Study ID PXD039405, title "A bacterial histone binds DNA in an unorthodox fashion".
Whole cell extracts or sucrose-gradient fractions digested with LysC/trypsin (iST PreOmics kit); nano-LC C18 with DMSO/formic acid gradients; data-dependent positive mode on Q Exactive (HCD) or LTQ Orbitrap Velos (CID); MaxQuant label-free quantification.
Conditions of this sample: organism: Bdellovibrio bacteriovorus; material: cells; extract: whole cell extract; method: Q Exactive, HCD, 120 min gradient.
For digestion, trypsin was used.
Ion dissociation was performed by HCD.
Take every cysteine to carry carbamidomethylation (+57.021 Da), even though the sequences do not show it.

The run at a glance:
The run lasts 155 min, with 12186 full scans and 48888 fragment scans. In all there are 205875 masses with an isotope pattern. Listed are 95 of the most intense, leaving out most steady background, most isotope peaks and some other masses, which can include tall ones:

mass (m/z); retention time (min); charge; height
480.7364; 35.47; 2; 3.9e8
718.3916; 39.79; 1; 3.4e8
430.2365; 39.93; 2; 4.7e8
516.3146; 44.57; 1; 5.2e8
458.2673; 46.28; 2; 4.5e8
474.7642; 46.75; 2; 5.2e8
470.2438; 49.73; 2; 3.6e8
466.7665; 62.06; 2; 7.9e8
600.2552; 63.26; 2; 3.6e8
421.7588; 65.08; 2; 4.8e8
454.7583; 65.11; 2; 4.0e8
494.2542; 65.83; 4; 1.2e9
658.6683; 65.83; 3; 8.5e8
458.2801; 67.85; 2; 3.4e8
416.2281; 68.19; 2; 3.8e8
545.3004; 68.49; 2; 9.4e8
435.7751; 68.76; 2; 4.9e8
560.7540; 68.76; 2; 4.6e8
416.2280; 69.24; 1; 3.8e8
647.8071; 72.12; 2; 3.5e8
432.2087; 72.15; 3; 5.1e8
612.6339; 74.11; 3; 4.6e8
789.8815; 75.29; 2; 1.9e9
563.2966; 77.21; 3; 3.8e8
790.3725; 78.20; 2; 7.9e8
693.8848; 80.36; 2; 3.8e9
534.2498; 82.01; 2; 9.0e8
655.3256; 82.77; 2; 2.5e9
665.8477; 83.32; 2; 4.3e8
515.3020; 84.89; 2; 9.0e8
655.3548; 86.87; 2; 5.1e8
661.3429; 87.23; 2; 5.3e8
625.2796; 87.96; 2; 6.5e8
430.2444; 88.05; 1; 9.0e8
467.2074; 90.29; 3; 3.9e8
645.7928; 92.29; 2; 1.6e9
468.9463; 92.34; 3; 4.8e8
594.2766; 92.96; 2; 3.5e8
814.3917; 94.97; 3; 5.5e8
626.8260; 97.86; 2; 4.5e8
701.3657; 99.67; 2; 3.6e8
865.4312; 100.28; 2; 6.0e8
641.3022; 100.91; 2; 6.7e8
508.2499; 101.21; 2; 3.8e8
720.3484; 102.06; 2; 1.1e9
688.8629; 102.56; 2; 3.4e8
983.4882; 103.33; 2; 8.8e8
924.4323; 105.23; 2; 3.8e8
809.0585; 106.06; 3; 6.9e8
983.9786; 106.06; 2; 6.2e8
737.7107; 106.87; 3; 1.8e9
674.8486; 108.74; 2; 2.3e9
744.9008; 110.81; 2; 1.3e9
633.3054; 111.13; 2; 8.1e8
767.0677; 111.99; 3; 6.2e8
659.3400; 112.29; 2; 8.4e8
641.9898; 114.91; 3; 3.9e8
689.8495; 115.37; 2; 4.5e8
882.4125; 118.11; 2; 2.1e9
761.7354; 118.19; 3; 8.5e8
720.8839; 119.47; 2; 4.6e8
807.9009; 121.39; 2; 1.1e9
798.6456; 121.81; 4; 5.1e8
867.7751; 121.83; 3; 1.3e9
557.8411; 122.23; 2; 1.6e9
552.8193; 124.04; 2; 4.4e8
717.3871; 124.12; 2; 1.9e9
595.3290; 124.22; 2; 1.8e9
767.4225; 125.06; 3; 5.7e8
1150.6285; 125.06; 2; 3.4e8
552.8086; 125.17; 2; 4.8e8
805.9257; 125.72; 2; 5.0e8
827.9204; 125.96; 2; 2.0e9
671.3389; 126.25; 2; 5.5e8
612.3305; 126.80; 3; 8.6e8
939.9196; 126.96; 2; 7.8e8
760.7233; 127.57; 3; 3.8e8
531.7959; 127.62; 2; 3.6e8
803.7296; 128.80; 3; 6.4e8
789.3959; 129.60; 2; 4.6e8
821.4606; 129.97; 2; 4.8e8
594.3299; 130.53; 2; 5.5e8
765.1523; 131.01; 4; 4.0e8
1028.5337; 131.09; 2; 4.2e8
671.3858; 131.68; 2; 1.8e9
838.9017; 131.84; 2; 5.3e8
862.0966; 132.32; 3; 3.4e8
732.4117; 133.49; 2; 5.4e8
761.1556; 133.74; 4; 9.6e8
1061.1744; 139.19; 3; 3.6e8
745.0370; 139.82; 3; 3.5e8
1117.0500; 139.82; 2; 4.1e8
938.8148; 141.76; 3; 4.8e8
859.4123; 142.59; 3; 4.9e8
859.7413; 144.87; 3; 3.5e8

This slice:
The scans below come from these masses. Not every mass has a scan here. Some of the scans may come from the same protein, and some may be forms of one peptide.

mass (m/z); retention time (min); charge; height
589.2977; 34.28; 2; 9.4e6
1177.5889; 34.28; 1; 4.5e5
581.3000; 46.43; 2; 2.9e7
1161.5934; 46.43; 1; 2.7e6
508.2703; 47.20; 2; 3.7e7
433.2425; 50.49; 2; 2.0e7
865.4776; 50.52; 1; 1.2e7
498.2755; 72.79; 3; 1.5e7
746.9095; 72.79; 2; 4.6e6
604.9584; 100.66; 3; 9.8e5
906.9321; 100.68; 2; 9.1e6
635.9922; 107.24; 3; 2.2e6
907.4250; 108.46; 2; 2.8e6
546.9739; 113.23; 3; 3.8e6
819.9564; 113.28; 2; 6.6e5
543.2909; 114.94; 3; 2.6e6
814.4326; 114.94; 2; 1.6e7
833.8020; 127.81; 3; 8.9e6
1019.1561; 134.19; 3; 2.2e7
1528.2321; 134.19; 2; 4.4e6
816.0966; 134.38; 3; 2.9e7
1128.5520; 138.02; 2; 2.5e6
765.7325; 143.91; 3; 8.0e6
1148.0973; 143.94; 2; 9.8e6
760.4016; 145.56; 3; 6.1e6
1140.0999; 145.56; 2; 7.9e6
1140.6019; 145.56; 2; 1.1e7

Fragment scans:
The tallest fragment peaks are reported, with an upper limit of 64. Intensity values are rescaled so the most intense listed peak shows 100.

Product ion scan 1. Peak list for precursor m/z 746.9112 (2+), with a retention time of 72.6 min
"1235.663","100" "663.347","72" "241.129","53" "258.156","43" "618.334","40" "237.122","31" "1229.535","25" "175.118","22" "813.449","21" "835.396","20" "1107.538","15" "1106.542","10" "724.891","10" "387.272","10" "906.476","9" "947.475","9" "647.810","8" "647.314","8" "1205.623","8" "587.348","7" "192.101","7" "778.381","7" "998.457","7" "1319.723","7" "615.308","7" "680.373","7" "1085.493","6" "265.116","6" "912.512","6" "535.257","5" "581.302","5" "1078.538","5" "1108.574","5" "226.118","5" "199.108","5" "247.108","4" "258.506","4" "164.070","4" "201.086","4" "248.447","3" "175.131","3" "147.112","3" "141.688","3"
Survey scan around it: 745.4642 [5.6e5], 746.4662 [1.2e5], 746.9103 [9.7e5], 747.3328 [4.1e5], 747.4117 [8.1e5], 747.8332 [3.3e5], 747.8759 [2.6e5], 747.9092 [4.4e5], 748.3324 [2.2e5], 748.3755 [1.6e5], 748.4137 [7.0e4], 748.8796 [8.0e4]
Assignment: TRPPEVPEAEVLR - near certain, 99%
From: Transcription termination/antitermination protein NusG (nusG, Q6MJ02)
Peaks accounted for: 1235.663 -> y(11) | 663.347 -> b(6)-17 | 241.129 -> b(2)-17 | 258.156 -> b(2) | 618.334 -> y(11)^2 | 175.118 -> y(1) | 813.449 -> y(7) | 1106.542 -> b(10) | 387.272 -> y(3) | 906.476 -> b(8) | 1205.623 -> b(11) | 587.348 -> y(5) | 680.373 -> b(6) | 912.512 -> y(8) | 581.302 -> b(5) | 201.086 -> internal EA

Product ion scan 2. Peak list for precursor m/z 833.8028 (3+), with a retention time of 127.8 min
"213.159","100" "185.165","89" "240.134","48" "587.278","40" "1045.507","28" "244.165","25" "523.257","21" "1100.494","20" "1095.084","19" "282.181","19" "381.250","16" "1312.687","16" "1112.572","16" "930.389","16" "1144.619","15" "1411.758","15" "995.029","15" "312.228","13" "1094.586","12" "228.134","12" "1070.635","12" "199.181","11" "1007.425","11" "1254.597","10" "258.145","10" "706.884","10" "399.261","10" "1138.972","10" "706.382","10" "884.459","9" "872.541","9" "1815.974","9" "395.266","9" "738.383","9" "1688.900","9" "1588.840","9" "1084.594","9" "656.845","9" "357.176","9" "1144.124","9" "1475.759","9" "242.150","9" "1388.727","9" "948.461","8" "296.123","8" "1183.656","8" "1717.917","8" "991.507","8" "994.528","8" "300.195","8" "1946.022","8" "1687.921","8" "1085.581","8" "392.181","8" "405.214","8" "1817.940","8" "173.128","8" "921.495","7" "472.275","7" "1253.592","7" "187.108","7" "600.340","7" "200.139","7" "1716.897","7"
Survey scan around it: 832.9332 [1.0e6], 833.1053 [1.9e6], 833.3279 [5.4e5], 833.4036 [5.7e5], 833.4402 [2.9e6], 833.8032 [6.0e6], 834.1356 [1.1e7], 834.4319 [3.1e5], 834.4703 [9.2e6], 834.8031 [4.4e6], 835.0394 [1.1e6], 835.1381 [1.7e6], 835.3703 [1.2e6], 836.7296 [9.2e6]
Assignment: VLVSIFGRPTPVELDYIQVEKP - near certain, 99%
From: Transcription termination/antitermination protein NusG (nusG, Q6MJ02)
Peaks accounted for: 213.159 -> b(2) | 185.165 -> a(2) | 244.165 -> y(2) | 1095.084 -> y(19)^2 13C | 381.250 -> b(4)-18 | 1144.619 -> y(20)^2 13C | 1411.758 -> y(12)-18 | 995.029 -> y(17)^2 13C | 312.228 -> b(3) | 1094.586 -> y(19)^2 | 1070.635 -> b(10) | 706.884 -> y(12)-18^2 13C | 399.261 -> b(4) | 706.382 -> y(12)-18^2 | 872.541 -> b(8) | 357.176 -> internal QVE | 1144.124 -> y(20)^2 | 1183.656 -> b(21)-18^2 | 991.507 -> y(8) | 994.528 -> y(17)^2 | 1085.581 -> y(19)-18^2 | 392.181 -> internal LDY | 405.214 -> internal YIQ | 472.275 -> y(4) | 187.108 -> y(3)^2 | 600.340 -> y(5)

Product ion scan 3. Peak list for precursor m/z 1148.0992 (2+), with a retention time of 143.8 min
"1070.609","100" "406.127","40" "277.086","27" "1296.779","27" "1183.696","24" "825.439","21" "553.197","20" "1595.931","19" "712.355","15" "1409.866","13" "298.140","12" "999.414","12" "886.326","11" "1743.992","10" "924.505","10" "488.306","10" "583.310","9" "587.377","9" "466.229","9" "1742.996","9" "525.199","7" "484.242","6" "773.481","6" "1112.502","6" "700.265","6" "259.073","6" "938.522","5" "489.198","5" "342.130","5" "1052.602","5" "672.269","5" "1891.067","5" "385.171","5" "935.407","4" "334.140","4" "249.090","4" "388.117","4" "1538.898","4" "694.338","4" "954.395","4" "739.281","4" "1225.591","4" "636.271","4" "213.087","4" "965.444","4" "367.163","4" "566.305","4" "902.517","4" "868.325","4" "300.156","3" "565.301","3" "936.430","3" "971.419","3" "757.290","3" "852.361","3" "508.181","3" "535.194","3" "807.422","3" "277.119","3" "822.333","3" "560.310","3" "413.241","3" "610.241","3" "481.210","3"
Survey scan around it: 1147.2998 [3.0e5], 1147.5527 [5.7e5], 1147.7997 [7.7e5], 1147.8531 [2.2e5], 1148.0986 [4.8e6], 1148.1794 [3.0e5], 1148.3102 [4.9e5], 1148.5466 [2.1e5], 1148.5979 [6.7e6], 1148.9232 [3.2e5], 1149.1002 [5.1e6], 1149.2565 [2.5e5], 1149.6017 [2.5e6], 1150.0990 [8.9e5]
Assignment: M(ox)EEFFGEILIPAESVVELVK - near certain, 99%
From: Transcription termination/antitermination protein NusG (nusG, Q6MJ02)
Peaks accounted for: 1070.609 -> y(10) | 406.127 -> b(3) | 277.086 -> b(2) | 1296.779 -> y(12) | 1183.696 -> y(11) | 553.197 -> b(4) | 1595.931 -> y(15) | 1409.866 -> y(13) | 298.140 -> internal PAE | 999.414 -> b(8) | 886.326 -> b(7) | 1743.992 -> y(16) 13C | 488.306 -> y(4) | 583.310 -> internal PAESVV | 587.377 -> y(5) | 1742.996 -> y(16) | 525.199 -> a(4) | 484.242 -> internal PAESV | 773.481 -> y(7) | 1112.502 -> b(9) | 700.265 -> b(5) | 259.073 -> b(2)-18 | 489.198 -> b(4)-64 | 342.130 -> b(3)-64 | 1052.602 -> y(10)-18 | 672.269 -> a(5) | 385.171 -> internal PAES | 334.140 -> internal FGE | 249.090 -> a(2) | 388.117 -> b(3)-18 | 1538.898 -> y(14) | 739.281 -> b(6)-18 | 1225.591 -> b(10) | 636.271 -> b(5)-64 | 213.087 -> b(2)-64 | 902.517 -> y(8) | 868.325 -> b(7)-18 | 300.156 -> internal GEI | 971.419 -> a(8) | 757.290 -> b(6) | 535.194 -> b(4)-18 | 277.119 -> internal EF | 822.333 -> b(7)-64 | 413.241 -> internal GEIL | 481.210 -> internal EFFG

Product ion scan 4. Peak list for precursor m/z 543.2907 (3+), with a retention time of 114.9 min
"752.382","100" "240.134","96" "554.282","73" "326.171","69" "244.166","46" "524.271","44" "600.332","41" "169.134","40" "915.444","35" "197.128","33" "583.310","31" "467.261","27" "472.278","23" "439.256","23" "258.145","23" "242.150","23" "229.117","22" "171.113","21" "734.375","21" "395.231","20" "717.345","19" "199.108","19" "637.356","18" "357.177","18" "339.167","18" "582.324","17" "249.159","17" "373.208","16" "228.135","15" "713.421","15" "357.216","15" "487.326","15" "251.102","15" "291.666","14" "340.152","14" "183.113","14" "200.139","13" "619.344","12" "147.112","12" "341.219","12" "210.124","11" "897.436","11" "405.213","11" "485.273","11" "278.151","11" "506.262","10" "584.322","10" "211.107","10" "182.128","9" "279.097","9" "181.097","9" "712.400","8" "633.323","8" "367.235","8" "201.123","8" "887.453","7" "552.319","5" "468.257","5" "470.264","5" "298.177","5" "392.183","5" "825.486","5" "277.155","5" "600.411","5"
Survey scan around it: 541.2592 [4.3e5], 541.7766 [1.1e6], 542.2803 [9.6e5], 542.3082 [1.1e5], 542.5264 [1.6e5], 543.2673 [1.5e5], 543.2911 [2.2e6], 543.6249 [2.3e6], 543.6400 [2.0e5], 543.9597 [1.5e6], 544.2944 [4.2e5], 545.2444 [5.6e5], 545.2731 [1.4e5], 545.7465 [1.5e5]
Against scan 2, this peptide measures about 871.54 Da lighter. Shared peaks include that scan's y(2), y(4) and y(5).
Assignment: PTPVELDYIQVEKP - near certain, 99%
From: Transcription termination/antitermination protein NusG (nusG, Q6MJ02)
Peaks accounted for: 752.382 -> b(7) | 240.134 -> internal EK-18 | 554.282 -> internal PVELD | 326.171 -> internal PVE | 244.166 -> y(2) | 524.271 -> b(5) | 600.332 -> y(5) | 169.134 -> internal PV-28 | 915.444 -> b(8) | 197.128 -> internal PV | 583.310 -> y(5)-17 | 472.278 -> y(4) | 439.256 -> internal PVEL | 258.145 -> internal EK | 242.150 -> internal IQ | 229.117 -> internal VE | 171.113 -> a(2) | 734.375 -> b(7)-18 | 395.231 -> b(4) | 717.345 -> internal PVELDY | 199.108 -> b(2) | 637.356 -> b(6) | 357.177 -> internal QVE | 339.167 -> internal QVE-18 | 582.324 -> y(5)-18 | 249.159 -> internal YI-28 | 373.208 -> y(3) | 228.135 -> internal QV | 713.421 -> y(6) | 357.216 -> y(6)^2 | 251.102 -> internal DY-28 | 291.666 -> y(5)-18^2 | 200.139 -> internal QV-28 | 619.344 -> b(6)-18 | 341.219 -> internal IQV | 897.436 -> b(8)-18 | 405.213 -> internal YIQ | 485.273 -> internal QVEK | 278.151 -> b(3)-18 | 506.262 -> b(5)-18 | 211.107 -> internal VE-18 | 279.097 -> internal DY | 181.097 -> b(2)-18 | 367.235 -> a(4) | 201.123 -> internal VE-28 | 887.453 -> a(8) | 470.264 -> internal IQVE | 298.177 -> internal TPV | 392.183 -> internal LDY | 277.155 -> internal YI

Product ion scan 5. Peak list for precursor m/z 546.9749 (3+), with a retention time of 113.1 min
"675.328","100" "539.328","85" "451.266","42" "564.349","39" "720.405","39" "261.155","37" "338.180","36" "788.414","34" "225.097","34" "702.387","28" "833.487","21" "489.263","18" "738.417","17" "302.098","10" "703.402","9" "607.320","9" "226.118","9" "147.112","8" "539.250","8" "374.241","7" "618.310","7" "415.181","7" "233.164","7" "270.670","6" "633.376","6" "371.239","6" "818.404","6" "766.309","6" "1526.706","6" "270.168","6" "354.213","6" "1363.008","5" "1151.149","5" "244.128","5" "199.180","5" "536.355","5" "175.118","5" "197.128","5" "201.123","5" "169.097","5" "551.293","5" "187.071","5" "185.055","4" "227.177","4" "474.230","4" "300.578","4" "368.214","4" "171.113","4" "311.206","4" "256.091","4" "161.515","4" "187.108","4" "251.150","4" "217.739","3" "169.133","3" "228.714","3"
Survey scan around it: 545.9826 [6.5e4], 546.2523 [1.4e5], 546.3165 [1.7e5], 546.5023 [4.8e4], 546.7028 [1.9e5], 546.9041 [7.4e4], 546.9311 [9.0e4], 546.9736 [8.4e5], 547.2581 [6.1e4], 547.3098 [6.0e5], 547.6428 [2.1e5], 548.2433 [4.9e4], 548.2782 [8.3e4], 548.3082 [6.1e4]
Assignment: SHILISSLLGEDLNK - near certain, 99%
From: Outer membrane lipoprotein carrier protein (lolA, Q6MGT0)
Peaks accounted for: 675.328 -> y(6) | 451.266 -> b(4) | 564.349 -> b(5) | 720.405 -> b(7)-18 | 261.155 -> y(2) | 338.180 -> b(3) | 788.414 -> y(7) | 225.097 -> b(2) | 833.487 -> b(8)-18 | 489.263 -> y(4) | 738.417 -> b(7) | 302.098 -> internal GED | 147.112 -> y(1) | 374.241 -> y(3) | 618.310 -> y(5) | 415.181 -> internal LGED | 633.376 -> b(6)-18 | 244.128 -> y(2)-17 | 199.180 -> internal IL-28 | 536.355 -> a(5) | 201.123 -> internal IS | 187.071 -> internal GE | 227.177 -> internal IL | 171.113 -> internal LG | 251.150 -> internal HI

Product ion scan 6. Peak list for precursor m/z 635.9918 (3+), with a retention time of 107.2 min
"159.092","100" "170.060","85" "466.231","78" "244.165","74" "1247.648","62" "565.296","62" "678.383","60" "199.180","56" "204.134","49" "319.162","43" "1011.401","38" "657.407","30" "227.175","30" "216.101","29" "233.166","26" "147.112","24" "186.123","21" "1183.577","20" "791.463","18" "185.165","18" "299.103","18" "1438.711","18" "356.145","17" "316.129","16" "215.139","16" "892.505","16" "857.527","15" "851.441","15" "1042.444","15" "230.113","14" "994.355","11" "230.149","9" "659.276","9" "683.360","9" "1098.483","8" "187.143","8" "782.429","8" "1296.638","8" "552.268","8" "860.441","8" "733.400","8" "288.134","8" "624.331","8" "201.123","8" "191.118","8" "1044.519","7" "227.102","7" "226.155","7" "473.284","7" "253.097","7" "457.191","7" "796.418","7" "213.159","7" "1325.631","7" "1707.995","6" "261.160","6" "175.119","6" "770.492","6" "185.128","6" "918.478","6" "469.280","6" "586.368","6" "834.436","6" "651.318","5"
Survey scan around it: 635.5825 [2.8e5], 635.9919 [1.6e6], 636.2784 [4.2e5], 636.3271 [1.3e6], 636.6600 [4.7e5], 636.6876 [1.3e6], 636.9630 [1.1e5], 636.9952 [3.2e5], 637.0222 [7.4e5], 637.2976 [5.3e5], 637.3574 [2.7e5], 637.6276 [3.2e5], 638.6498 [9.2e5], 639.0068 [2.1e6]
Assignment: WENTKPEETLLVFDGK - near certain, 99%
From: Outer membrane lipoprotein carrier protein (lolA, Q6MGT0)
Peaks accounted for: 159.092 -> imm(W) | 466.231 -> y(4) | 1247.648 -> y(11) | 565.296 -> y(5) | 678.383 -> y(6) | 199.180 -> internal LL-28 | 204.134 -> y(2) | 319.162 -> y(3) | 227.175 -> internal LL | 147.112 -> y(1) | 186.123 -> y(2)-18 | 791.463 -> y(7) | 185.165 -> internal LV-28 | 356.145 -> internal PEE | 316.129 -> b(2) | 215.139 -> internal TL | 892.505 -> y(8) | 851.441 -> y(15)-18^2 | 230.149 -> internal TK | 683.360 -> internal PEETLL | 1098.483 -> b(9)-17 | 187.143 -> internal TL-28 | 860.441 -> y(15)^2 | 288.134 -> a(2) | 624.331 -> y(11)^2 | 227.102 -> internal PE | 226.155 -> internal KP | 457.191 -> internal PEET | 213.159 -> internal LV

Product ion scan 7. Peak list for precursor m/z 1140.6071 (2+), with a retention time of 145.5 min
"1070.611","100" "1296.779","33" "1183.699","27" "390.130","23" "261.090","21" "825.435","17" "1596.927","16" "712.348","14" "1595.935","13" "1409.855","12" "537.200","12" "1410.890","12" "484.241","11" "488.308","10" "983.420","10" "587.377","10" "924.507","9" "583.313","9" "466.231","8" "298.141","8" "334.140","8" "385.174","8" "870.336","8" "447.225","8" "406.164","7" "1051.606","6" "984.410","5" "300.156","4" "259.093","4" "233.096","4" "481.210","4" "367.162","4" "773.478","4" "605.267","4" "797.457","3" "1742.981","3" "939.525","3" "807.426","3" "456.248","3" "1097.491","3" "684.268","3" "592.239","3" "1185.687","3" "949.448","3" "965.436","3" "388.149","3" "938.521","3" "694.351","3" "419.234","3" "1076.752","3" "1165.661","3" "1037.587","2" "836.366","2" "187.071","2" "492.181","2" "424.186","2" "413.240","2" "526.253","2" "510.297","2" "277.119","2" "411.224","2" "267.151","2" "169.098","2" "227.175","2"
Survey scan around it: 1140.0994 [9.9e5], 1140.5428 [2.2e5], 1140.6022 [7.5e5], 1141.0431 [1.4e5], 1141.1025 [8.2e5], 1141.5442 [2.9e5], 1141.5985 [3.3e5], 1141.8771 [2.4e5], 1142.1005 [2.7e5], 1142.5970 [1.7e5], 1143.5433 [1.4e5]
Assignment: MEEFFGEILIPAESVVELVK via the M+1 peak - very likely, 90%
From: Transcription termination/antitermination protein NusG (nusG, Q6MJ02)
Peaks accounted for: 1070.611 -> y(10) | 1296.779 -> y(12) | 1183.699 -> y(11) | 390.130 -> b(3) | 261.090 -> b(2) | 1596.927 -> y(15) 13C | 1595.935 -> y(15) | 1409.855 -> y(13) | 537.200 -> b(4) | 484.241 -> internal PAESV | 488.308 -> y(4) | 983.420 -> b(8) | 587.377 -> y(5) | 583.313 -> internal PAESVV | 298.141 -> internal PAE | 334.140 -> internal FGE | 385.174 -> internal PAES | 870.336 -> b(7) | 447.225 -> internal FGEI | 406.164 -> internal EEF | 300.156 -> internal GEI | 259.093 -> internal EE | 233.096 -> a(2) | 481.210 -> internal EFFG | 773.478 -> y(7) | 1742.981 -> y(16) | 684.268 -> b(5) | 388.149 -> internal EEF-18 | 187.071 -> internal GE | 424.186 -> internal EFF | 413.240 -> internal GEIL | 277.119 -> internal EF | 411.224 -> internal IPAE | 169.098 -> internal PA | 227.175 -> internal IL

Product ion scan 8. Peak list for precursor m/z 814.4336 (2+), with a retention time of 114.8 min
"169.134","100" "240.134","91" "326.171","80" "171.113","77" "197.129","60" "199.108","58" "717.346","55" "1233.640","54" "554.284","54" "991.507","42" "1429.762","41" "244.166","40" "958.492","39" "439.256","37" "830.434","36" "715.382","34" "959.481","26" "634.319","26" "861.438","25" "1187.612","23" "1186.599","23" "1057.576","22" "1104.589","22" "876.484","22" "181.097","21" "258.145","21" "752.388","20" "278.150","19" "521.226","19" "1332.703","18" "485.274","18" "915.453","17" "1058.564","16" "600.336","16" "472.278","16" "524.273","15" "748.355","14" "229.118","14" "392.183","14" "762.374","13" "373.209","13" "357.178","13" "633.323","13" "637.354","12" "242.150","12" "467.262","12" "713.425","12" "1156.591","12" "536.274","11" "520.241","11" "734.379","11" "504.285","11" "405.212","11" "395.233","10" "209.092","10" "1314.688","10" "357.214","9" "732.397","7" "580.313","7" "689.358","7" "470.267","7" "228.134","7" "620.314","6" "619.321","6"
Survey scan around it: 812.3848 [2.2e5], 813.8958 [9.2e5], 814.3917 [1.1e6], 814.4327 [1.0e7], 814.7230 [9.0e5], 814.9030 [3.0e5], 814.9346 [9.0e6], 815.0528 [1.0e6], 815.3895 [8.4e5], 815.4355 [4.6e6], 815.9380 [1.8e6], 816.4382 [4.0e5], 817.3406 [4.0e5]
The same neutral mass as scan 4, at another charge and at about the same time. The peaks in common include that scan's b(6), b(7), b(8), y(2), y(3), y(4), y(5) and y(6).
Assignment: PTPVELDYIQVEKP - near certain, 99%
From: Transcription termination/antitermination protein NusG (nusG, Q6MJ02)
Peaks accounted for: 326.171 -> internal PVE | 171.113 -> a(2) | 199.108 -> b(2) | 717.346 -> internal PVELDY | 1233.640 -> y(10) | 554.284 -> internal PVELD | 991.507 -> y(8) | 1429.762 -> y(12) | 244.166 -> y(2) | 439.256 -> internal PVEL | 715.382 -> y(12)^2 | 1104.589 -> y(9) | 876.484 -> y(7) | 181.097 -> b(2)-18 | 752.388 -> b(7) | 278.150 -> b(3)-18 | 521.226 -> internal ELDY | 1332.703 -> y(11) | 485.274 -> internal QVEK | 915.453 -> b(8) | 600.336 -> y(5) | 472.278 -> y(4) | 524.273 -> b(5) | 392.183 -> internal LDY | 373.209 -> y(3) | 357.178 -> internal QVE | 637.354 -> b(6) | 713.425 -> y(6) | 1156.591 -> b(10) | 520.241 -> internal DYIQ | 734.379 -> b(7)-18 | 504.285 -> internal YIQV | 405.212 -> internal YIQ | 395.233 -> b(4) | 1314.688 -> y(11)-18 | 357.214 -> internal VEK

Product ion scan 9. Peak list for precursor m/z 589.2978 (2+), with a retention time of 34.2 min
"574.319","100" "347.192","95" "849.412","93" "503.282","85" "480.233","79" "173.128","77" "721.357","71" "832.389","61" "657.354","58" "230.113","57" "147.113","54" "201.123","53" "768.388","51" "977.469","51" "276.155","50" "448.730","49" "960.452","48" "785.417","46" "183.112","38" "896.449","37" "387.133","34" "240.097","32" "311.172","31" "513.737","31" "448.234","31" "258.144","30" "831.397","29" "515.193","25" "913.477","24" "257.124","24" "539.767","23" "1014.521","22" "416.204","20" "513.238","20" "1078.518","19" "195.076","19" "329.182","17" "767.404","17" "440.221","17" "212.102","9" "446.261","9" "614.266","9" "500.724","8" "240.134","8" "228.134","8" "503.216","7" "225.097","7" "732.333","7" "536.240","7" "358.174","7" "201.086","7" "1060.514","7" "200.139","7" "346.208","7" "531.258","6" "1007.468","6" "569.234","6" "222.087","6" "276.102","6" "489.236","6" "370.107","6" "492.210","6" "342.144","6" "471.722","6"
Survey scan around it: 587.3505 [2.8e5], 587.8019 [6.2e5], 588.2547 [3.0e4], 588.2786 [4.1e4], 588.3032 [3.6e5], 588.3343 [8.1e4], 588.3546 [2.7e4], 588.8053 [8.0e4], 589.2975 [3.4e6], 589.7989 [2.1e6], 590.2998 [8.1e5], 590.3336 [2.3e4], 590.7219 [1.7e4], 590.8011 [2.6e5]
Assignment: VTQQM(ox)AGVAEK - near certain, 99%
From: Transcription termination/antitermination protein NusG (nusG, Q6MJ02)
Peaks accounted for: 574.319 -> y(6) | 347.192 -> y(3) | 849.412 -> y(8) | 503.282 -> y(5) | 480.233 -> y(9)-18^2 | 173.128 -> a(2) | 721.357 -> y(7) | 832.389 -> y(8)-17 | 657.354 -> y(7)-64 | 230.113 -> internal TQ | 147.113 -> y(1) | 201.123 -> b(2) | 977.469 -> y(9) | 276.155 -> y(2) | 960.452 -> y(9)-17 | 785.417 -> y(8)-64 | 183.112 -> b(2)-18 | 311.172 -> b(3)-18 | 258.144 -> y(2)-18 | 831.397 -> b(8) | 913.477 -> y(9)-64 | 257.124 -> internal QQ | 539.767 -> y(10)^2 | 1014.521 -> y(10)-64 | 416.204 -> y(8)-18^2 | 1078.518 -> y(10) | 329.182 -> b(3) | 767.404 -> b(8)-64 | 212.102 -> internal TQ-18 | 446.261 -> y(4) | 228.134 -> internal AGV | 732.333 -> b(7) | 358.174 -> internal TQQ | 201.086 -> internal AE | 1060.514 -> y(10)-18 | 276.102 -> internal QM(ox) | 489.236 -> y(9)^2

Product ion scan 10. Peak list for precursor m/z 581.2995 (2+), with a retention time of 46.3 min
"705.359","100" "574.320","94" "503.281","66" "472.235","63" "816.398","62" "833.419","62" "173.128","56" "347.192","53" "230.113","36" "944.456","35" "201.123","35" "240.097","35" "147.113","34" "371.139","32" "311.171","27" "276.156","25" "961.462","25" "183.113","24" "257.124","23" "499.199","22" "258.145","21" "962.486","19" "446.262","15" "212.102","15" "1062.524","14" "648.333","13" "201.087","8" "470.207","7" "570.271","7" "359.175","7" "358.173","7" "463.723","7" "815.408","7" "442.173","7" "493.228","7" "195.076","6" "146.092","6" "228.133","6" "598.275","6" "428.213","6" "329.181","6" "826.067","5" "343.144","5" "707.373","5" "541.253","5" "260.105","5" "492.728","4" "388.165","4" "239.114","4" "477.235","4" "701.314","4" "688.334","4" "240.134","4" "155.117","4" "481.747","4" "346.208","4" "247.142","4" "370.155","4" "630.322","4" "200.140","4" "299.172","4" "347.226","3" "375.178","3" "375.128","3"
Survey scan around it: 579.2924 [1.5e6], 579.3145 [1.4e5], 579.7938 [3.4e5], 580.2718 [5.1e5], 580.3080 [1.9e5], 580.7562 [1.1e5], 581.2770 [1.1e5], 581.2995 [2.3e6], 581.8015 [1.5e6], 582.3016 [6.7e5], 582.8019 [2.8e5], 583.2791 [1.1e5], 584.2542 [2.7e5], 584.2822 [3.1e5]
Compared with scan 9, this peptide measures about 16.00 Da lighter. Shared peaks include scan 9's b(2), b(3), y(1), y(2), y(3), y(4), y(5) and y(6). Moved by the same mass: scan 9's b(8) to 815.408, y(7) to 705.359, y(8) to 833.419, y(10) to 1062.524.
Assignment: VTQQMAGVAEK - near certain, 99%
From: Transcription termination/antitermination protein NusG (nusG, Q6MJ02)
Peaks accounted for: 705.359 -> y(7) | 574.320 -> y(6) | 503.281 -> y(5) | 472.235 -> y(9)-18^2 | 816.398 -> y(8)-17 | 833.419 -> y(8) | 173.128 -> a(2) | 347.192 -> y(3) | 230.113 -> internal TQ | 944.456 -> y(9)-17 | 201.123 -> b(2) | 147.113 -> y(1) | 311.171 -> b(3)-18 | 276.156 -> y(2) | 183.113 -> b(2)-18 | 257.124 -> internal QQ | 258.145 -> y(2)-18 | 446.262 -> y(4) | 212.102 -> internal TQ-18 | 1062.524 -> y(10) | 201.087 -> internal AE | 570.271 -> b(5)-18 | 359.175 -> internal MAGV | 358.173 -> internal TQQ | 815.408 -> b(8) | 228.133 -> internal AGV | 329.181 -> b(3) | 260.105 -> internal QM | 388.165 -> internal QQM | 688.334 -> y(7)-17 | 299.172 -> internal AGVA

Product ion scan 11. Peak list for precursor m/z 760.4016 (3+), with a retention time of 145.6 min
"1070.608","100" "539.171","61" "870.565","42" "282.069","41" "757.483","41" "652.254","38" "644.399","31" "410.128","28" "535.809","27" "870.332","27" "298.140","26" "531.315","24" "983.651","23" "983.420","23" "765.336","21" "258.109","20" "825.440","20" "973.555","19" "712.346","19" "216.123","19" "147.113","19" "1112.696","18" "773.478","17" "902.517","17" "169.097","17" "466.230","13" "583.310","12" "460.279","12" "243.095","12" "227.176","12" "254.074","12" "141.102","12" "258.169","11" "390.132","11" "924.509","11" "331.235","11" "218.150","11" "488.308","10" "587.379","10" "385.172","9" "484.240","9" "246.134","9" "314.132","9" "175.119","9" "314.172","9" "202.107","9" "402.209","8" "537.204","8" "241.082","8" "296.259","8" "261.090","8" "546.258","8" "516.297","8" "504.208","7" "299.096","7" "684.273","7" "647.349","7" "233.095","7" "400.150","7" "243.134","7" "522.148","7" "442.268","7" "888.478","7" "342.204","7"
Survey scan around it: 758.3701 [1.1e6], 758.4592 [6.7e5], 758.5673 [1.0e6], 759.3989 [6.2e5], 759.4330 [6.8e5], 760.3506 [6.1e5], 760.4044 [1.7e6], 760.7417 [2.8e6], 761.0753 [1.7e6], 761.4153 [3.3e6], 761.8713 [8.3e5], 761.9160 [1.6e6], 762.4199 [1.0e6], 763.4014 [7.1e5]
Against scan 3, this peptide measures about 16.00 Da lighter. The peaks in common include that scan's y(4), y(5), y(7), y(8) and y(10). Shifted by that mass: scan 3's b(2) to 261.090, b(3) to 390.132, b(4) to 537.204, b(5) to 684.273, b(7) to 870.332.
Assignment: MEEFFGEILIPAESVVELVK - near certain, 99%
From: Transcription termination/antitermination protein NusG (nusG, Q6MJ02)
Peaks accounted for: 1070.608 -> y(10) | 535.809 -> y(10)^2 | 870.332 -> b(7) | 298.140 -> internal PAE | 983.420 -> b(8) | 973.555 -> y(9) | 147.113 -> y(1) | 773.478 -> y(7) | 902.517 -> y(8) | 583.310 -> internal PAESVV | 390.132 -> b(3) | 488.308 -> y(4) | 587.379 -> y(5) | 385.172 -> internal PAES | 484.240 -> internal PAESV | 537.204 -> b(4) | 261.090 -> b(2) | 684.273 -> b(5) | 233.095 -> a(2) | 342.204 -> internal VEL

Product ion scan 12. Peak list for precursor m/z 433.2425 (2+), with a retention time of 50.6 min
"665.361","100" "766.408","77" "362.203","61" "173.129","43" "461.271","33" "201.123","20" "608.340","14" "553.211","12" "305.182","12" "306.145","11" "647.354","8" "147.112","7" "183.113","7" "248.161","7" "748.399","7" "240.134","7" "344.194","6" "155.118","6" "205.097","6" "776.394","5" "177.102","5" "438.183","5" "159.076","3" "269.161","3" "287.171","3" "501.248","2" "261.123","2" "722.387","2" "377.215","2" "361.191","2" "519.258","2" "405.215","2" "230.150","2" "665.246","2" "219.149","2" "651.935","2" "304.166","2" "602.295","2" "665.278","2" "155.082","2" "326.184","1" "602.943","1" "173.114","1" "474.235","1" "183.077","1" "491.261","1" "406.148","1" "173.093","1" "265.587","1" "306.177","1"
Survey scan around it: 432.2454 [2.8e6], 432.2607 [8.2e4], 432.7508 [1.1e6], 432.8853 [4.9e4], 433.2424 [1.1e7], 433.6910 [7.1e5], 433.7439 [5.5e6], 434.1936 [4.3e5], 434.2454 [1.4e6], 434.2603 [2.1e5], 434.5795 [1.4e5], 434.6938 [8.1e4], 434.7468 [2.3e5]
Assignment: VTGFVGGTK - near certain, 99%
From: Transcription termination/antitermination protein NusG (nusG, Q6MJ02)
Peaks accounted for: 665.361 -> y(7) | 766.408 -> y(8) | 362.203 -> y(4) | 173.129 -> a(2) | 461.271 -> y(5) | 201.123 -> b(2) | 608.340 -> y(6) | 305.182 -> y(3) | 306.145 -> internal TGF | 647.354 -> y(7)-18 | 147.112 -> y(1) | 183.113 -> b(2)-18 | 248.161 -> y(2) | 748.399 -> y(8)-18 | 240.134 -> b(3)-18 | 344.194 -> y(4)-18 | 205.097 -> internal GF | 177.102 -> internal GF-28 | 159.076 -> internal TG | 287.171 -> y(3)-18 | 377.215 -> a(4) | 405.215 -> b(4) | 230.150 -> a(3) | 304.166 -> internal GFV | 173.093 -> y(4)-17^2

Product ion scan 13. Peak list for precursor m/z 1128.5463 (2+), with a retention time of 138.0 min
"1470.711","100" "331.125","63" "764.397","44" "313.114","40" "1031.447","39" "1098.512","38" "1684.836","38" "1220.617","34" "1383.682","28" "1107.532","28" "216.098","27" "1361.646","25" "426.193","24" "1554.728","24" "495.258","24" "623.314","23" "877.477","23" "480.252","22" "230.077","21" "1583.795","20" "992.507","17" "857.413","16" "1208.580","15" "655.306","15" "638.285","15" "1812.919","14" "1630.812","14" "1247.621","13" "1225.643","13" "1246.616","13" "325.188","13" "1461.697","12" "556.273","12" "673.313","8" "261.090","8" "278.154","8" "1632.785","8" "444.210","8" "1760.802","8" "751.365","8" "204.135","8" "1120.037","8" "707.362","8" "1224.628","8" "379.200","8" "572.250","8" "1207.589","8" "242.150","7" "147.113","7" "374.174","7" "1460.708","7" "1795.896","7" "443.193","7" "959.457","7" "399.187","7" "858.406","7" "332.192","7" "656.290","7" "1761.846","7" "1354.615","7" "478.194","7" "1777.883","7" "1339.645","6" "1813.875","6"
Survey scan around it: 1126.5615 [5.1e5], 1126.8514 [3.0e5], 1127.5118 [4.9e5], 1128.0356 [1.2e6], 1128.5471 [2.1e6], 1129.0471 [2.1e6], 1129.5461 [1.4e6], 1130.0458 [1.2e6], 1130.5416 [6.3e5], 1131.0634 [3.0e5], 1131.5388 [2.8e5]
Assignment: DNTLQTISYLDDIGNLTTMK - very likely, 90%
From: Outer membrane lipoprotein carrier protein (lolA, Q6MGT0)
Peaks accounted for: 1470.711 -> y(13) | 331.125 -> b(3) | 764.397 -> y(7) | 313.114 -> b(3)-18 | 1684.836 -> y(15) | 1220.617 -> y(11) | 1383.682 -> y(12) | 1107.532 -> y(10) | 216.098 -> internal NT | 426.193 -> b(4)-18 | 877.477 -> y(8) | 480.252 -> y(4) | 230.077 -> b(2) | 1583.795 -> y(14) | 992.507 -> y(9) | 655.306 -> b(6)-18 | 673.313 -> b(6) | 278.154 -> y(2) | 444.210 -> b(4) | 1120.037 -> p-17^2 | 379.200 -> y(3) | 242.150 -> internal LQ | 147.113 -> y(1) | 656.290 -> b(6)-17

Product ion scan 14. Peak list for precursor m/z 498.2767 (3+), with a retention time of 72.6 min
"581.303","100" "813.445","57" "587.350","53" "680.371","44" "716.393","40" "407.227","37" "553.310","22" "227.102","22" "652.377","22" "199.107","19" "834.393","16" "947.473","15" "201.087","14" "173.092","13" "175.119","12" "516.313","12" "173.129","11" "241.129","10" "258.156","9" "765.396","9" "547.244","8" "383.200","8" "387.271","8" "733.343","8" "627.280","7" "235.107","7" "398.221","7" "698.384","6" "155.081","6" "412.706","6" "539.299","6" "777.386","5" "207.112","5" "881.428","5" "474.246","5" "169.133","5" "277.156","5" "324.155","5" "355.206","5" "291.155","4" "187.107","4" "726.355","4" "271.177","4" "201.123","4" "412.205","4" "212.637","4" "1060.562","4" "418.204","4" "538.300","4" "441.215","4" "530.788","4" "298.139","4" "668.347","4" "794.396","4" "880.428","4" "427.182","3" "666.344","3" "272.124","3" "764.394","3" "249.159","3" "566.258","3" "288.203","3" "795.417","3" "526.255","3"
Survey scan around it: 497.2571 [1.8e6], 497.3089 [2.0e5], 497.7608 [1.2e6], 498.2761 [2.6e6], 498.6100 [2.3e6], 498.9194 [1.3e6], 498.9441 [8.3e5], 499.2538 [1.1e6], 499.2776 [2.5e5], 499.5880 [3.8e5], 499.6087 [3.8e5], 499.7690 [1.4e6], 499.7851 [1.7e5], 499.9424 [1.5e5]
Same neutral mass as scan 1, in a different charge state and at about the same time. Shared peaks include scan 1's b(2), b(5), b(6), y(1), y(3), y(5) and y(7).
Assignment: TRPPEVPEAEVLR - near certain, 99%
From: Transcription termination/antitermination protein NusG (nusG, Q6MJ02)
Peaks accounted for: 581.303 -> b(5) | 813.445 -> y(7) | 587.350 -> y(5) | 680.371 -> b(6) | 716.393 -> y(6) | 407.227 -> y(7)^2 | 553.310 -> a(5) | 227.102 -> internal PE | 652.377 -> a(6) | 199.107 -> internal PE-28 | 201.087 -> internal EA | 173.092 -> internal EA-28 | 175.119 -> y(1) | 516.313 -> y(4) | 241.129 -> b(2)-17 | 258.156 -> b(2) | 387.271 -> y(3) | 398.221 -> y(7)-18^2 | 698.384 -> y(6)-18 | 324.155 -> internal PPE | 355.206 -> b(3) | 291.155 -> b(5)^2 | 271.177 -> y(2)-17 | 298.139 -> internal PEA | 427.182 -> internal PEAE | 288.203 -> y(2)

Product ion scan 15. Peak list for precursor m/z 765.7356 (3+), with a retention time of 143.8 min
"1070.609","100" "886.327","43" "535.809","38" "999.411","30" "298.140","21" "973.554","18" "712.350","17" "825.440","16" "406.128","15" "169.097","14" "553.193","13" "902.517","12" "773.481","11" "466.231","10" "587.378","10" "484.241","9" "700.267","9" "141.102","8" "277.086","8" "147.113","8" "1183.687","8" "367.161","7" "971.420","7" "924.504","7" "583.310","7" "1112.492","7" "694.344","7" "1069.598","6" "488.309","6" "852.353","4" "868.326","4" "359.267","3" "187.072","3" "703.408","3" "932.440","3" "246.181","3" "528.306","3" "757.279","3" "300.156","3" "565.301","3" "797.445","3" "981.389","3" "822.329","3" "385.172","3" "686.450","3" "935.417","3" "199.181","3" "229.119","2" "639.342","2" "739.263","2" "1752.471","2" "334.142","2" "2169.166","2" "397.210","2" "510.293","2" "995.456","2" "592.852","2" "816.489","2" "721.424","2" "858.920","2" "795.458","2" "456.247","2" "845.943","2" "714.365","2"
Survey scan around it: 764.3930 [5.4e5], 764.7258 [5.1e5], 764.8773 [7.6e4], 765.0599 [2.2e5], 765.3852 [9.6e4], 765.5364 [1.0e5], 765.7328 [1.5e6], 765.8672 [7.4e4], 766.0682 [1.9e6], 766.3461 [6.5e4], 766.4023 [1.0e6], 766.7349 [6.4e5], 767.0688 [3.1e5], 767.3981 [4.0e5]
The same neutral mass as scan 3, at another charge and at about the same time. Recurring here: that scan's b(8), b(9), y(4), y(5), y(7), y(8), y(10) and y(11).
Assignment: M(ox)EEFFGEILIPAESVVELVK - near certain, 99%
From: Transcription termination/antitermination protein NusG (nusG, Q6MJ02)
Peaks accounted for: 1070.609 -> y(10) | 886.327 -> b(7) | 535.809 -> y(10)^2 | 999.411 -> b(8) | 298.140 -> internal PAE | 973.554 -> y(9) | 406.128 -> b(3) | 169.097 -> internal PA | 553.193 -> b(4) | 902.517 -> y(8) | 773.481 -> y(7) | 587.378 -> y(5) | 484.241 -> internal PAESV | 700.267 -> b(5) | 141.102 -> internal PA-28 | 277.086 -> b(2) | 147.113 -> y(1) | 1183.687 -> y(11) | 971.420 -> a(8) | 583.310 -> internal PAESVV | 1112.492 -> b(9) | 488.309 -> y(4) | 868.326 -> b(7)-18 | 359.267 -> y(3) | 187.072 -> internal GE | 246.181 -> y(2) | 757.279 -> b(6) | 300.156 -> internal GEI | 981.389 -> b(8)-18 | 822.329 -> b(7)-64 | 385.172 -> internal PAES | 686.450 -> y(6) | 935.417 -> b(8)-64 | 229.119 -> internal VE | 739.263 -> b(6)-18 | 334.142 -> internal FGE

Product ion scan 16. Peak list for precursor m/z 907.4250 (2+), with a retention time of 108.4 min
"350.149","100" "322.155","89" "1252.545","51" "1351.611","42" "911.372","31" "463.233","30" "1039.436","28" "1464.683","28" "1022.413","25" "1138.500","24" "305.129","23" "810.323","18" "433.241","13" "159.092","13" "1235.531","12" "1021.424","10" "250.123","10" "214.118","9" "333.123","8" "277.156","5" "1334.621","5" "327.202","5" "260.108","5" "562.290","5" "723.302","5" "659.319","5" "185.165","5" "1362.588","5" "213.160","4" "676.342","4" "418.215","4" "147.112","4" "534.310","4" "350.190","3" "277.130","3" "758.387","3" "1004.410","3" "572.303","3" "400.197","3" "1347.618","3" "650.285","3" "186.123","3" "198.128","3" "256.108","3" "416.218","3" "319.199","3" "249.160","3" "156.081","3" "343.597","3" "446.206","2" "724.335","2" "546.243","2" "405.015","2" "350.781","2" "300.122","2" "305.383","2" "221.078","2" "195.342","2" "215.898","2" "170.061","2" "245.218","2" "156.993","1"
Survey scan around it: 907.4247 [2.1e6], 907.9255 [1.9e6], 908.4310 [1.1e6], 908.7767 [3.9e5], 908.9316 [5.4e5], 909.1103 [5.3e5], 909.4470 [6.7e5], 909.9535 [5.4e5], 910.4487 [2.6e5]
Assignment: WYIVNVQTSCEN(deam)TAK - toss-up, 55%
From: Transcription termination/antitermination protein NusG (nusG, Q6MJ02), if the peptide is right
Peaks accounted for: 350.149 -> b(2) | 322.155 -> a(2) | 1252.545 -> y(11) | 1351.611 -> y(12) | 911.372 -> y(8) | 463.233 -> b(3) | 1039.436 -> y(9) | 1464.683 -> y(13) | 1022.413 -> y(9)-17 | 1138.500 -> y(10) | 810.323 -> y(7) | 159.092 -> imm(W) | 1235.531 -> y(11)-17 | 1021.424 -> y(9)-18 | 214.118 -> internal VN | 277.156 -> internal YI | 327.202 -> internal IVN | 723.302 -> y(6) | 659.319 -> b(5)-17 | 185.165 -> internal IV-28 | 213.160 -> internal IV | 676.342 -> b(5) | 147.112 -> y(1) | 758.387 -> b(6)-17 | 186.123 -> internal VN-28 | 416.218 -> y(4)-18 | 319.199 -> y(3) | 249.160 -> internal YI-28 | 724.335 -> y(13)-17^2 | 546.243 -> y(5)-17

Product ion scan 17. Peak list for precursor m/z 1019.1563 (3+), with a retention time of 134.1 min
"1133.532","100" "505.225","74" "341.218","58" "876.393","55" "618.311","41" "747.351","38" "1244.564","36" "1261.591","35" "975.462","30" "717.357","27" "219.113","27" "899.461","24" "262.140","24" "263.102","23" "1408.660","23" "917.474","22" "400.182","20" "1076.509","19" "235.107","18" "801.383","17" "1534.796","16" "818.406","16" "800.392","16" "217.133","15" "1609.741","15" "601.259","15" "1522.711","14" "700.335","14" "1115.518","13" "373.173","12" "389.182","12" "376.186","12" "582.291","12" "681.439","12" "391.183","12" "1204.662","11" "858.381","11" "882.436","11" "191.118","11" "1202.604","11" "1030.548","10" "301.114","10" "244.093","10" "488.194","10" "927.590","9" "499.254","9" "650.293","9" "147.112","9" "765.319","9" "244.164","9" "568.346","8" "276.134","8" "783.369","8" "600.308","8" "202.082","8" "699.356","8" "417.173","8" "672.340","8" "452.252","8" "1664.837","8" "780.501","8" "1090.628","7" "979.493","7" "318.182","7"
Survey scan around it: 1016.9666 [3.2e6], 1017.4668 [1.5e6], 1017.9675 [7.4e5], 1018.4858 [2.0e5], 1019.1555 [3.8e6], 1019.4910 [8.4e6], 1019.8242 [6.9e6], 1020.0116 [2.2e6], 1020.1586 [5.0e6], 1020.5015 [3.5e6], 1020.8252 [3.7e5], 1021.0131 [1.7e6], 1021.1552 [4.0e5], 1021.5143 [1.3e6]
Assignment: FAVGENVTVIDGPFSNFQGTVEEINEDK - near certain, 99%
From: Transcription termination/antitermination protein NusG (nusG, Q6MJ02)
Peaks accounted for: 1133.532 -> y(10) | 505.225 -> y(4) | 876.393 -> y(7) | 618.311 -> y(5) | 747.351 -> y(6) | 1244.564 -> y(11)-17 | 1261.591 -> y(11) | 975.462 -> y(8) | 717.357 -> b(7) | 219.113 -> b(2) | 899.461 -> b(9)-18 | 262.140 -> y(2) | 1408.660 -> y(12) | 917.474 -> b(9) | 400.182 -> internal VGEN | 1076.509 -> y(9) | 235.107 -> internal FS | 801.383 -> b(8)-17 | 818.406 -> b(8) | 800.392 -> b(8)-18 | 1609.741 -> y(14) | 601.259 -> b(6)-17 | 1522.711 -> y(13) | 700.335 -> b(7)-17 | 1115.518 -> y(10)-18 | 373.173 -> y(3)-18 | 389.182 -> internal GPFS | 391.183 -> y(3) | 858.381 -> y(7)-18 | 191.118 -> a(2) | 1202.604 -> b(12) | 1030.548 -> b(10) | 301.114 -> internal GEN | 244.093 -> internal EN | 488.194 -> y(4)-17 | 147.112 -> y(1) | 276.134 -> internal FQ | 202.082 -> internal SN | 318.182 -> b(3)

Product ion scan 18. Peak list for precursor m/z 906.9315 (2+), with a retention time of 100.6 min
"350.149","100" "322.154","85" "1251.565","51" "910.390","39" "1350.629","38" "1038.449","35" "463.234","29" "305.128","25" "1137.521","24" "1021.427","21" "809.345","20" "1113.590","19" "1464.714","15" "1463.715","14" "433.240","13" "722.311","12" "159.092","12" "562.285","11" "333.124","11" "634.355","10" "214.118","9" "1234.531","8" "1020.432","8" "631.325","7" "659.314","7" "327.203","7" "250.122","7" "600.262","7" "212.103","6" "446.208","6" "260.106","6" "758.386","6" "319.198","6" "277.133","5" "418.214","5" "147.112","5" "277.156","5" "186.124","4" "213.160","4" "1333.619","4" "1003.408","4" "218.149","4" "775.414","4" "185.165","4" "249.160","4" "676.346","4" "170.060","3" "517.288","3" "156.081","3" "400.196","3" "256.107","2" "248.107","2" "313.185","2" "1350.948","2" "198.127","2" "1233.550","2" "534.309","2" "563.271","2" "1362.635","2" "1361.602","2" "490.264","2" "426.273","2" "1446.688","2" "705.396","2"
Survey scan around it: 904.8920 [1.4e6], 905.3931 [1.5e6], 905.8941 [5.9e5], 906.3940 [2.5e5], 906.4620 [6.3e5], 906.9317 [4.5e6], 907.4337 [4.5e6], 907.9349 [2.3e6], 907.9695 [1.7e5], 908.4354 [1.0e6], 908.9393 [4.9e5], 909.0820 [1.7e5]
Assignment: WYIVNVQTSCENTAK - near certain, 99%
From: Transcription termination/antitermination protein NusG (nusG, Q6MJ02)
Peaks accounted for: 350.149 -> b(2) | 322.154 -> a(2) | 910.390 -> y(8) | 1350.629 -> y(12) | 1038.449 -> y(9) | 463.234 -> b(3) | 1137.521 -> y(10) | 1021.427 -> y(9)-17 | 809.345 -> y(7) | 1464.714 -> y(13) 13C | 1463.715 -> y(13) | 433.240 -> y(4) | 722.311 -> y(6) | 159.092 -> imm(W) | 562.285 -> y(5) | 214.118 -> internal VN | 1234.531 -> y(11)-17 | 1020.432 -> y(9)-18 | 659.314 -> b(5)-17 | 327.203 -> internal IVN | 758.386 -> b(6)-17 | 319.198 -> y(3) | 147.112 -> y(1) | 277.156 -> internal YI | 186.124 -> internal VN-28 | 213.160 -> internal IV | 218.149 -> y(2) | 775.414 -> b(6) | 185.165 -> internal IV-28 | 249.160 -> internal YI-28 | 676.346 -> b(5) | 313.185 -> internal VNV | 490.264 -> internal YIVN | 426.273 -> internal IVNV | 1446.688 -> y(13)-17
Probably co-isolated: NPSSVDVPPDVAPYVQK, 2+, precursor 906.47. Ions: 212.103 -> b(2) | 600.262 -> b(6) | 634.355 -> y(5) | 705.396 -> y(6) | 1113.590 -> y(10)

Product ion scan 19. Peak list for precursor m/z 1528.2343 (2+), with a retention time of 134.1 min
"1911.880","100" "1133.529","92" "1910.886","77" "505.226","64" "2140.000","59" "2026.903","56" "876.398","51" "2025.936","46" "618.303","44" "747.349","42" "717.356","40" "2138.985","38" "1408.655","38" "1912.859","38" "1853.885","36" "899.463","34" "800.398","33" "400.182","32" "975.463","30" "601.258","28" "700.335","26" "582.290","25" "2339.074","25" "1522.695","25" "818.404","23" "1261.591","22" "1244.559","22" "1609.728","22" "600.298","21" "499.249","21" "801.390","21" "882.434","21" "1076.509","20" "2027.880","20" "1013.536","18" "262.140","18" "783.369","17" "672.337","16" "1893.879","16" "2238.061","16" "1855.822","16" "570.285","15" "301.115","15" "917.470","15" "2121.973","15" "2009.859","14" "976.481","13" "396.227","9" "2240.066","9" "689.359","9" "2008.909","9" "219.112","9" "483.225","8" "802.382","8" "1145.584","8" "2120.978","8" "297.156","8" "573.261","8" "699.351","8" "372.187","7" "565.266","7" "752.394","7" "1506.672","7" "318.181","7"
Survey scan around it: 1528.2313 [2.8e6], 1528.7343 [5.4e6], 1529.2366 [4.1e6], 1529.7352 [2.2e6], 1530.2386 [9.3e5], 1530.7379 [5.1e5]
Same neutral mass as scan 17, in a different charge state and at about the same time. The peaks in common include scan 17's y(7), y(8), y(9), y(10), y(11), y(12), y(13) and y(14).
Assignment: FAVGENVTVIDGPFSNFQGTVEEINEDK - near certain, 99%
From: Transcription termination/antitermination protein NusG (nusG, Q6MJ02)
Peaks accounted for: 1911.880 -> y(17) 13C | 1133.529 -> y(10) | 1910.886 -> y(17) | 505.226 -> y(4) | 2140.000 -> y(19) 13C | 876.398 -> y(7) | 618.303 -> y(5) | 747.349 -> y(6) | 717.356 -> b(7) | 2138.985 -> y(19) | 1408.655 -> y(12) | 899.463 -> b(9)-18 | 800.398 -> b(8)-18 | 400.182 -> internal VGEN | 975.463 -> y(8) | 601.258 -> b(6)-17 | 700.335 -> b(7)-17 | 2339.074 -> y(21) | 1522.695 -> y(13) | 818.404 -> b(8) | 1261.591 -> y(11) | 1244.559 -> y(11)-17 | 1609.728 -> y(14) | 600.298 -> y(5)-18 | 801.390 -> b(8)-17 | 1076.509 -> y(9) | 1013.536 -> b(10)-17 | 262.140 -> y(2) | 2238.061 -> y(20) | 301.115 -> internal GEN | 917.470 -> b(9) | 2121.973 -> y(19)-17 | 689.359 -> a(7) | 219.112 -> b(2) | 1145.584 -> b(11) | 2120.978 -> y(19)-18 | 699.351 -> b(7)-18 | 318.181 -> b(3)

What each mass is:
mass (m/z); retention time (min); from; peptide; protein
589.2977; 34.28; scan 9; VTQQM(ox)AGVAEK; nusG
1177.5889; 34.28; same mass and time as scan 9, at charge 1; VTQQM(ox)AGVAEK; nusG
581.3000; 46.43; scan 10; VTQQMAGVAEK; nusG
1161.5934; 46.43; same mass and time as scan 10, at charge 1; VTQQMAGVAEK; nusG
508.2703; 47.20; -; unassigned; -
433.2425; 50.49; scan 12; VTGFVGGTK; nusG
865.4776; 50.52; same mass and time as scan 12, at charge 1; VTGFVGGTK; nusG
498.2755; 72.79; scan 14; TRPPEVPEAEVLR; nusG
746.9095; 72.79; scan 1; TRPPEVPEAEVLR; nusG
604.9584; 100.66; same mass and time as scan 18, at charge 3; WYIVNVQTSCENTAK; nusG
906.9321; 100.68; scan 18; WYIVNVQTSCENTAK; nusG
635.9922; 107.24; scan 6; WENTKPEETLLVFDGK; lolA
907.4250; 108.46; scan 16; WYIVNVQTSCEN(deam)TAK (uncertain); nusG, if the peptide is right
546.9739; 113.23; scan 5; SHILISSLLGEDLNK; lolA
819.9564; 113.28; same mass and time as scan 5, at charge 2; SHILISSLLGEDLNK; lolA
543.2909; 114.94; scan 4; PTPVELDYIQVEKP; nusG
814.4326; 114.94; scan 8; PTPVELDYIQVEKP; nusG
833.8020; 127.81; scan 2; VLVSIFGRPTPVELDYIQVEKP; nusG
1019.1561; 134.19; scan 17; FAVGENVTVIDGPFSNFQGTVEEINEDK; nusG
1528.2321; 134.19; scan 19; FAVGENVTVIDGPFSNFQGTVEEINEDK; nusG
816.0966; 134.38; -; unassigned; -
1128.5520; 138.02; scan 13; DNTLQTISYLDDIGNLTTMK; lolA
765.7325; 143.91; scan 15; M(ox)EEFFGEILIPAESVVELVK; nusG
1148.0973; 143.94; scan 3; M(ox)EEFFGEILIPAESVVELVK; nusG
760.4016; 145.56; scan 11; MEEFFGEILIPAESVVELVK; nusG
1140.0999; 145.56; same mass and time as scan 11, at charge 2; MEEFFGEILIPAESVVELVK; nusG
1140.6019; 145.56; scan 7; MEEFFGEILIPAESVVELVK via the M+1 peak; nusG

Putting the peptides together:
- Scans 1, 2, 3, 4, 7, 8, 9, 10, 11, 12, 14, 15, 17, 18 and 19: 8 peptides of Transcription termination/antitermination protein NusG (nusG, Q6MJ02). These scans cover residues 5-19, 31-50, 85-117, 124-151 and 156-177 of its 177 residues. Scan 16 may belong here too.
- Scans 5, 6 and 13: 3 peptides of Outer membrane lipoprotein carrier protein (lolA, Q6MGT0). These scans cover residues 73-88, 117-131 and 169-188 of its 216 residues.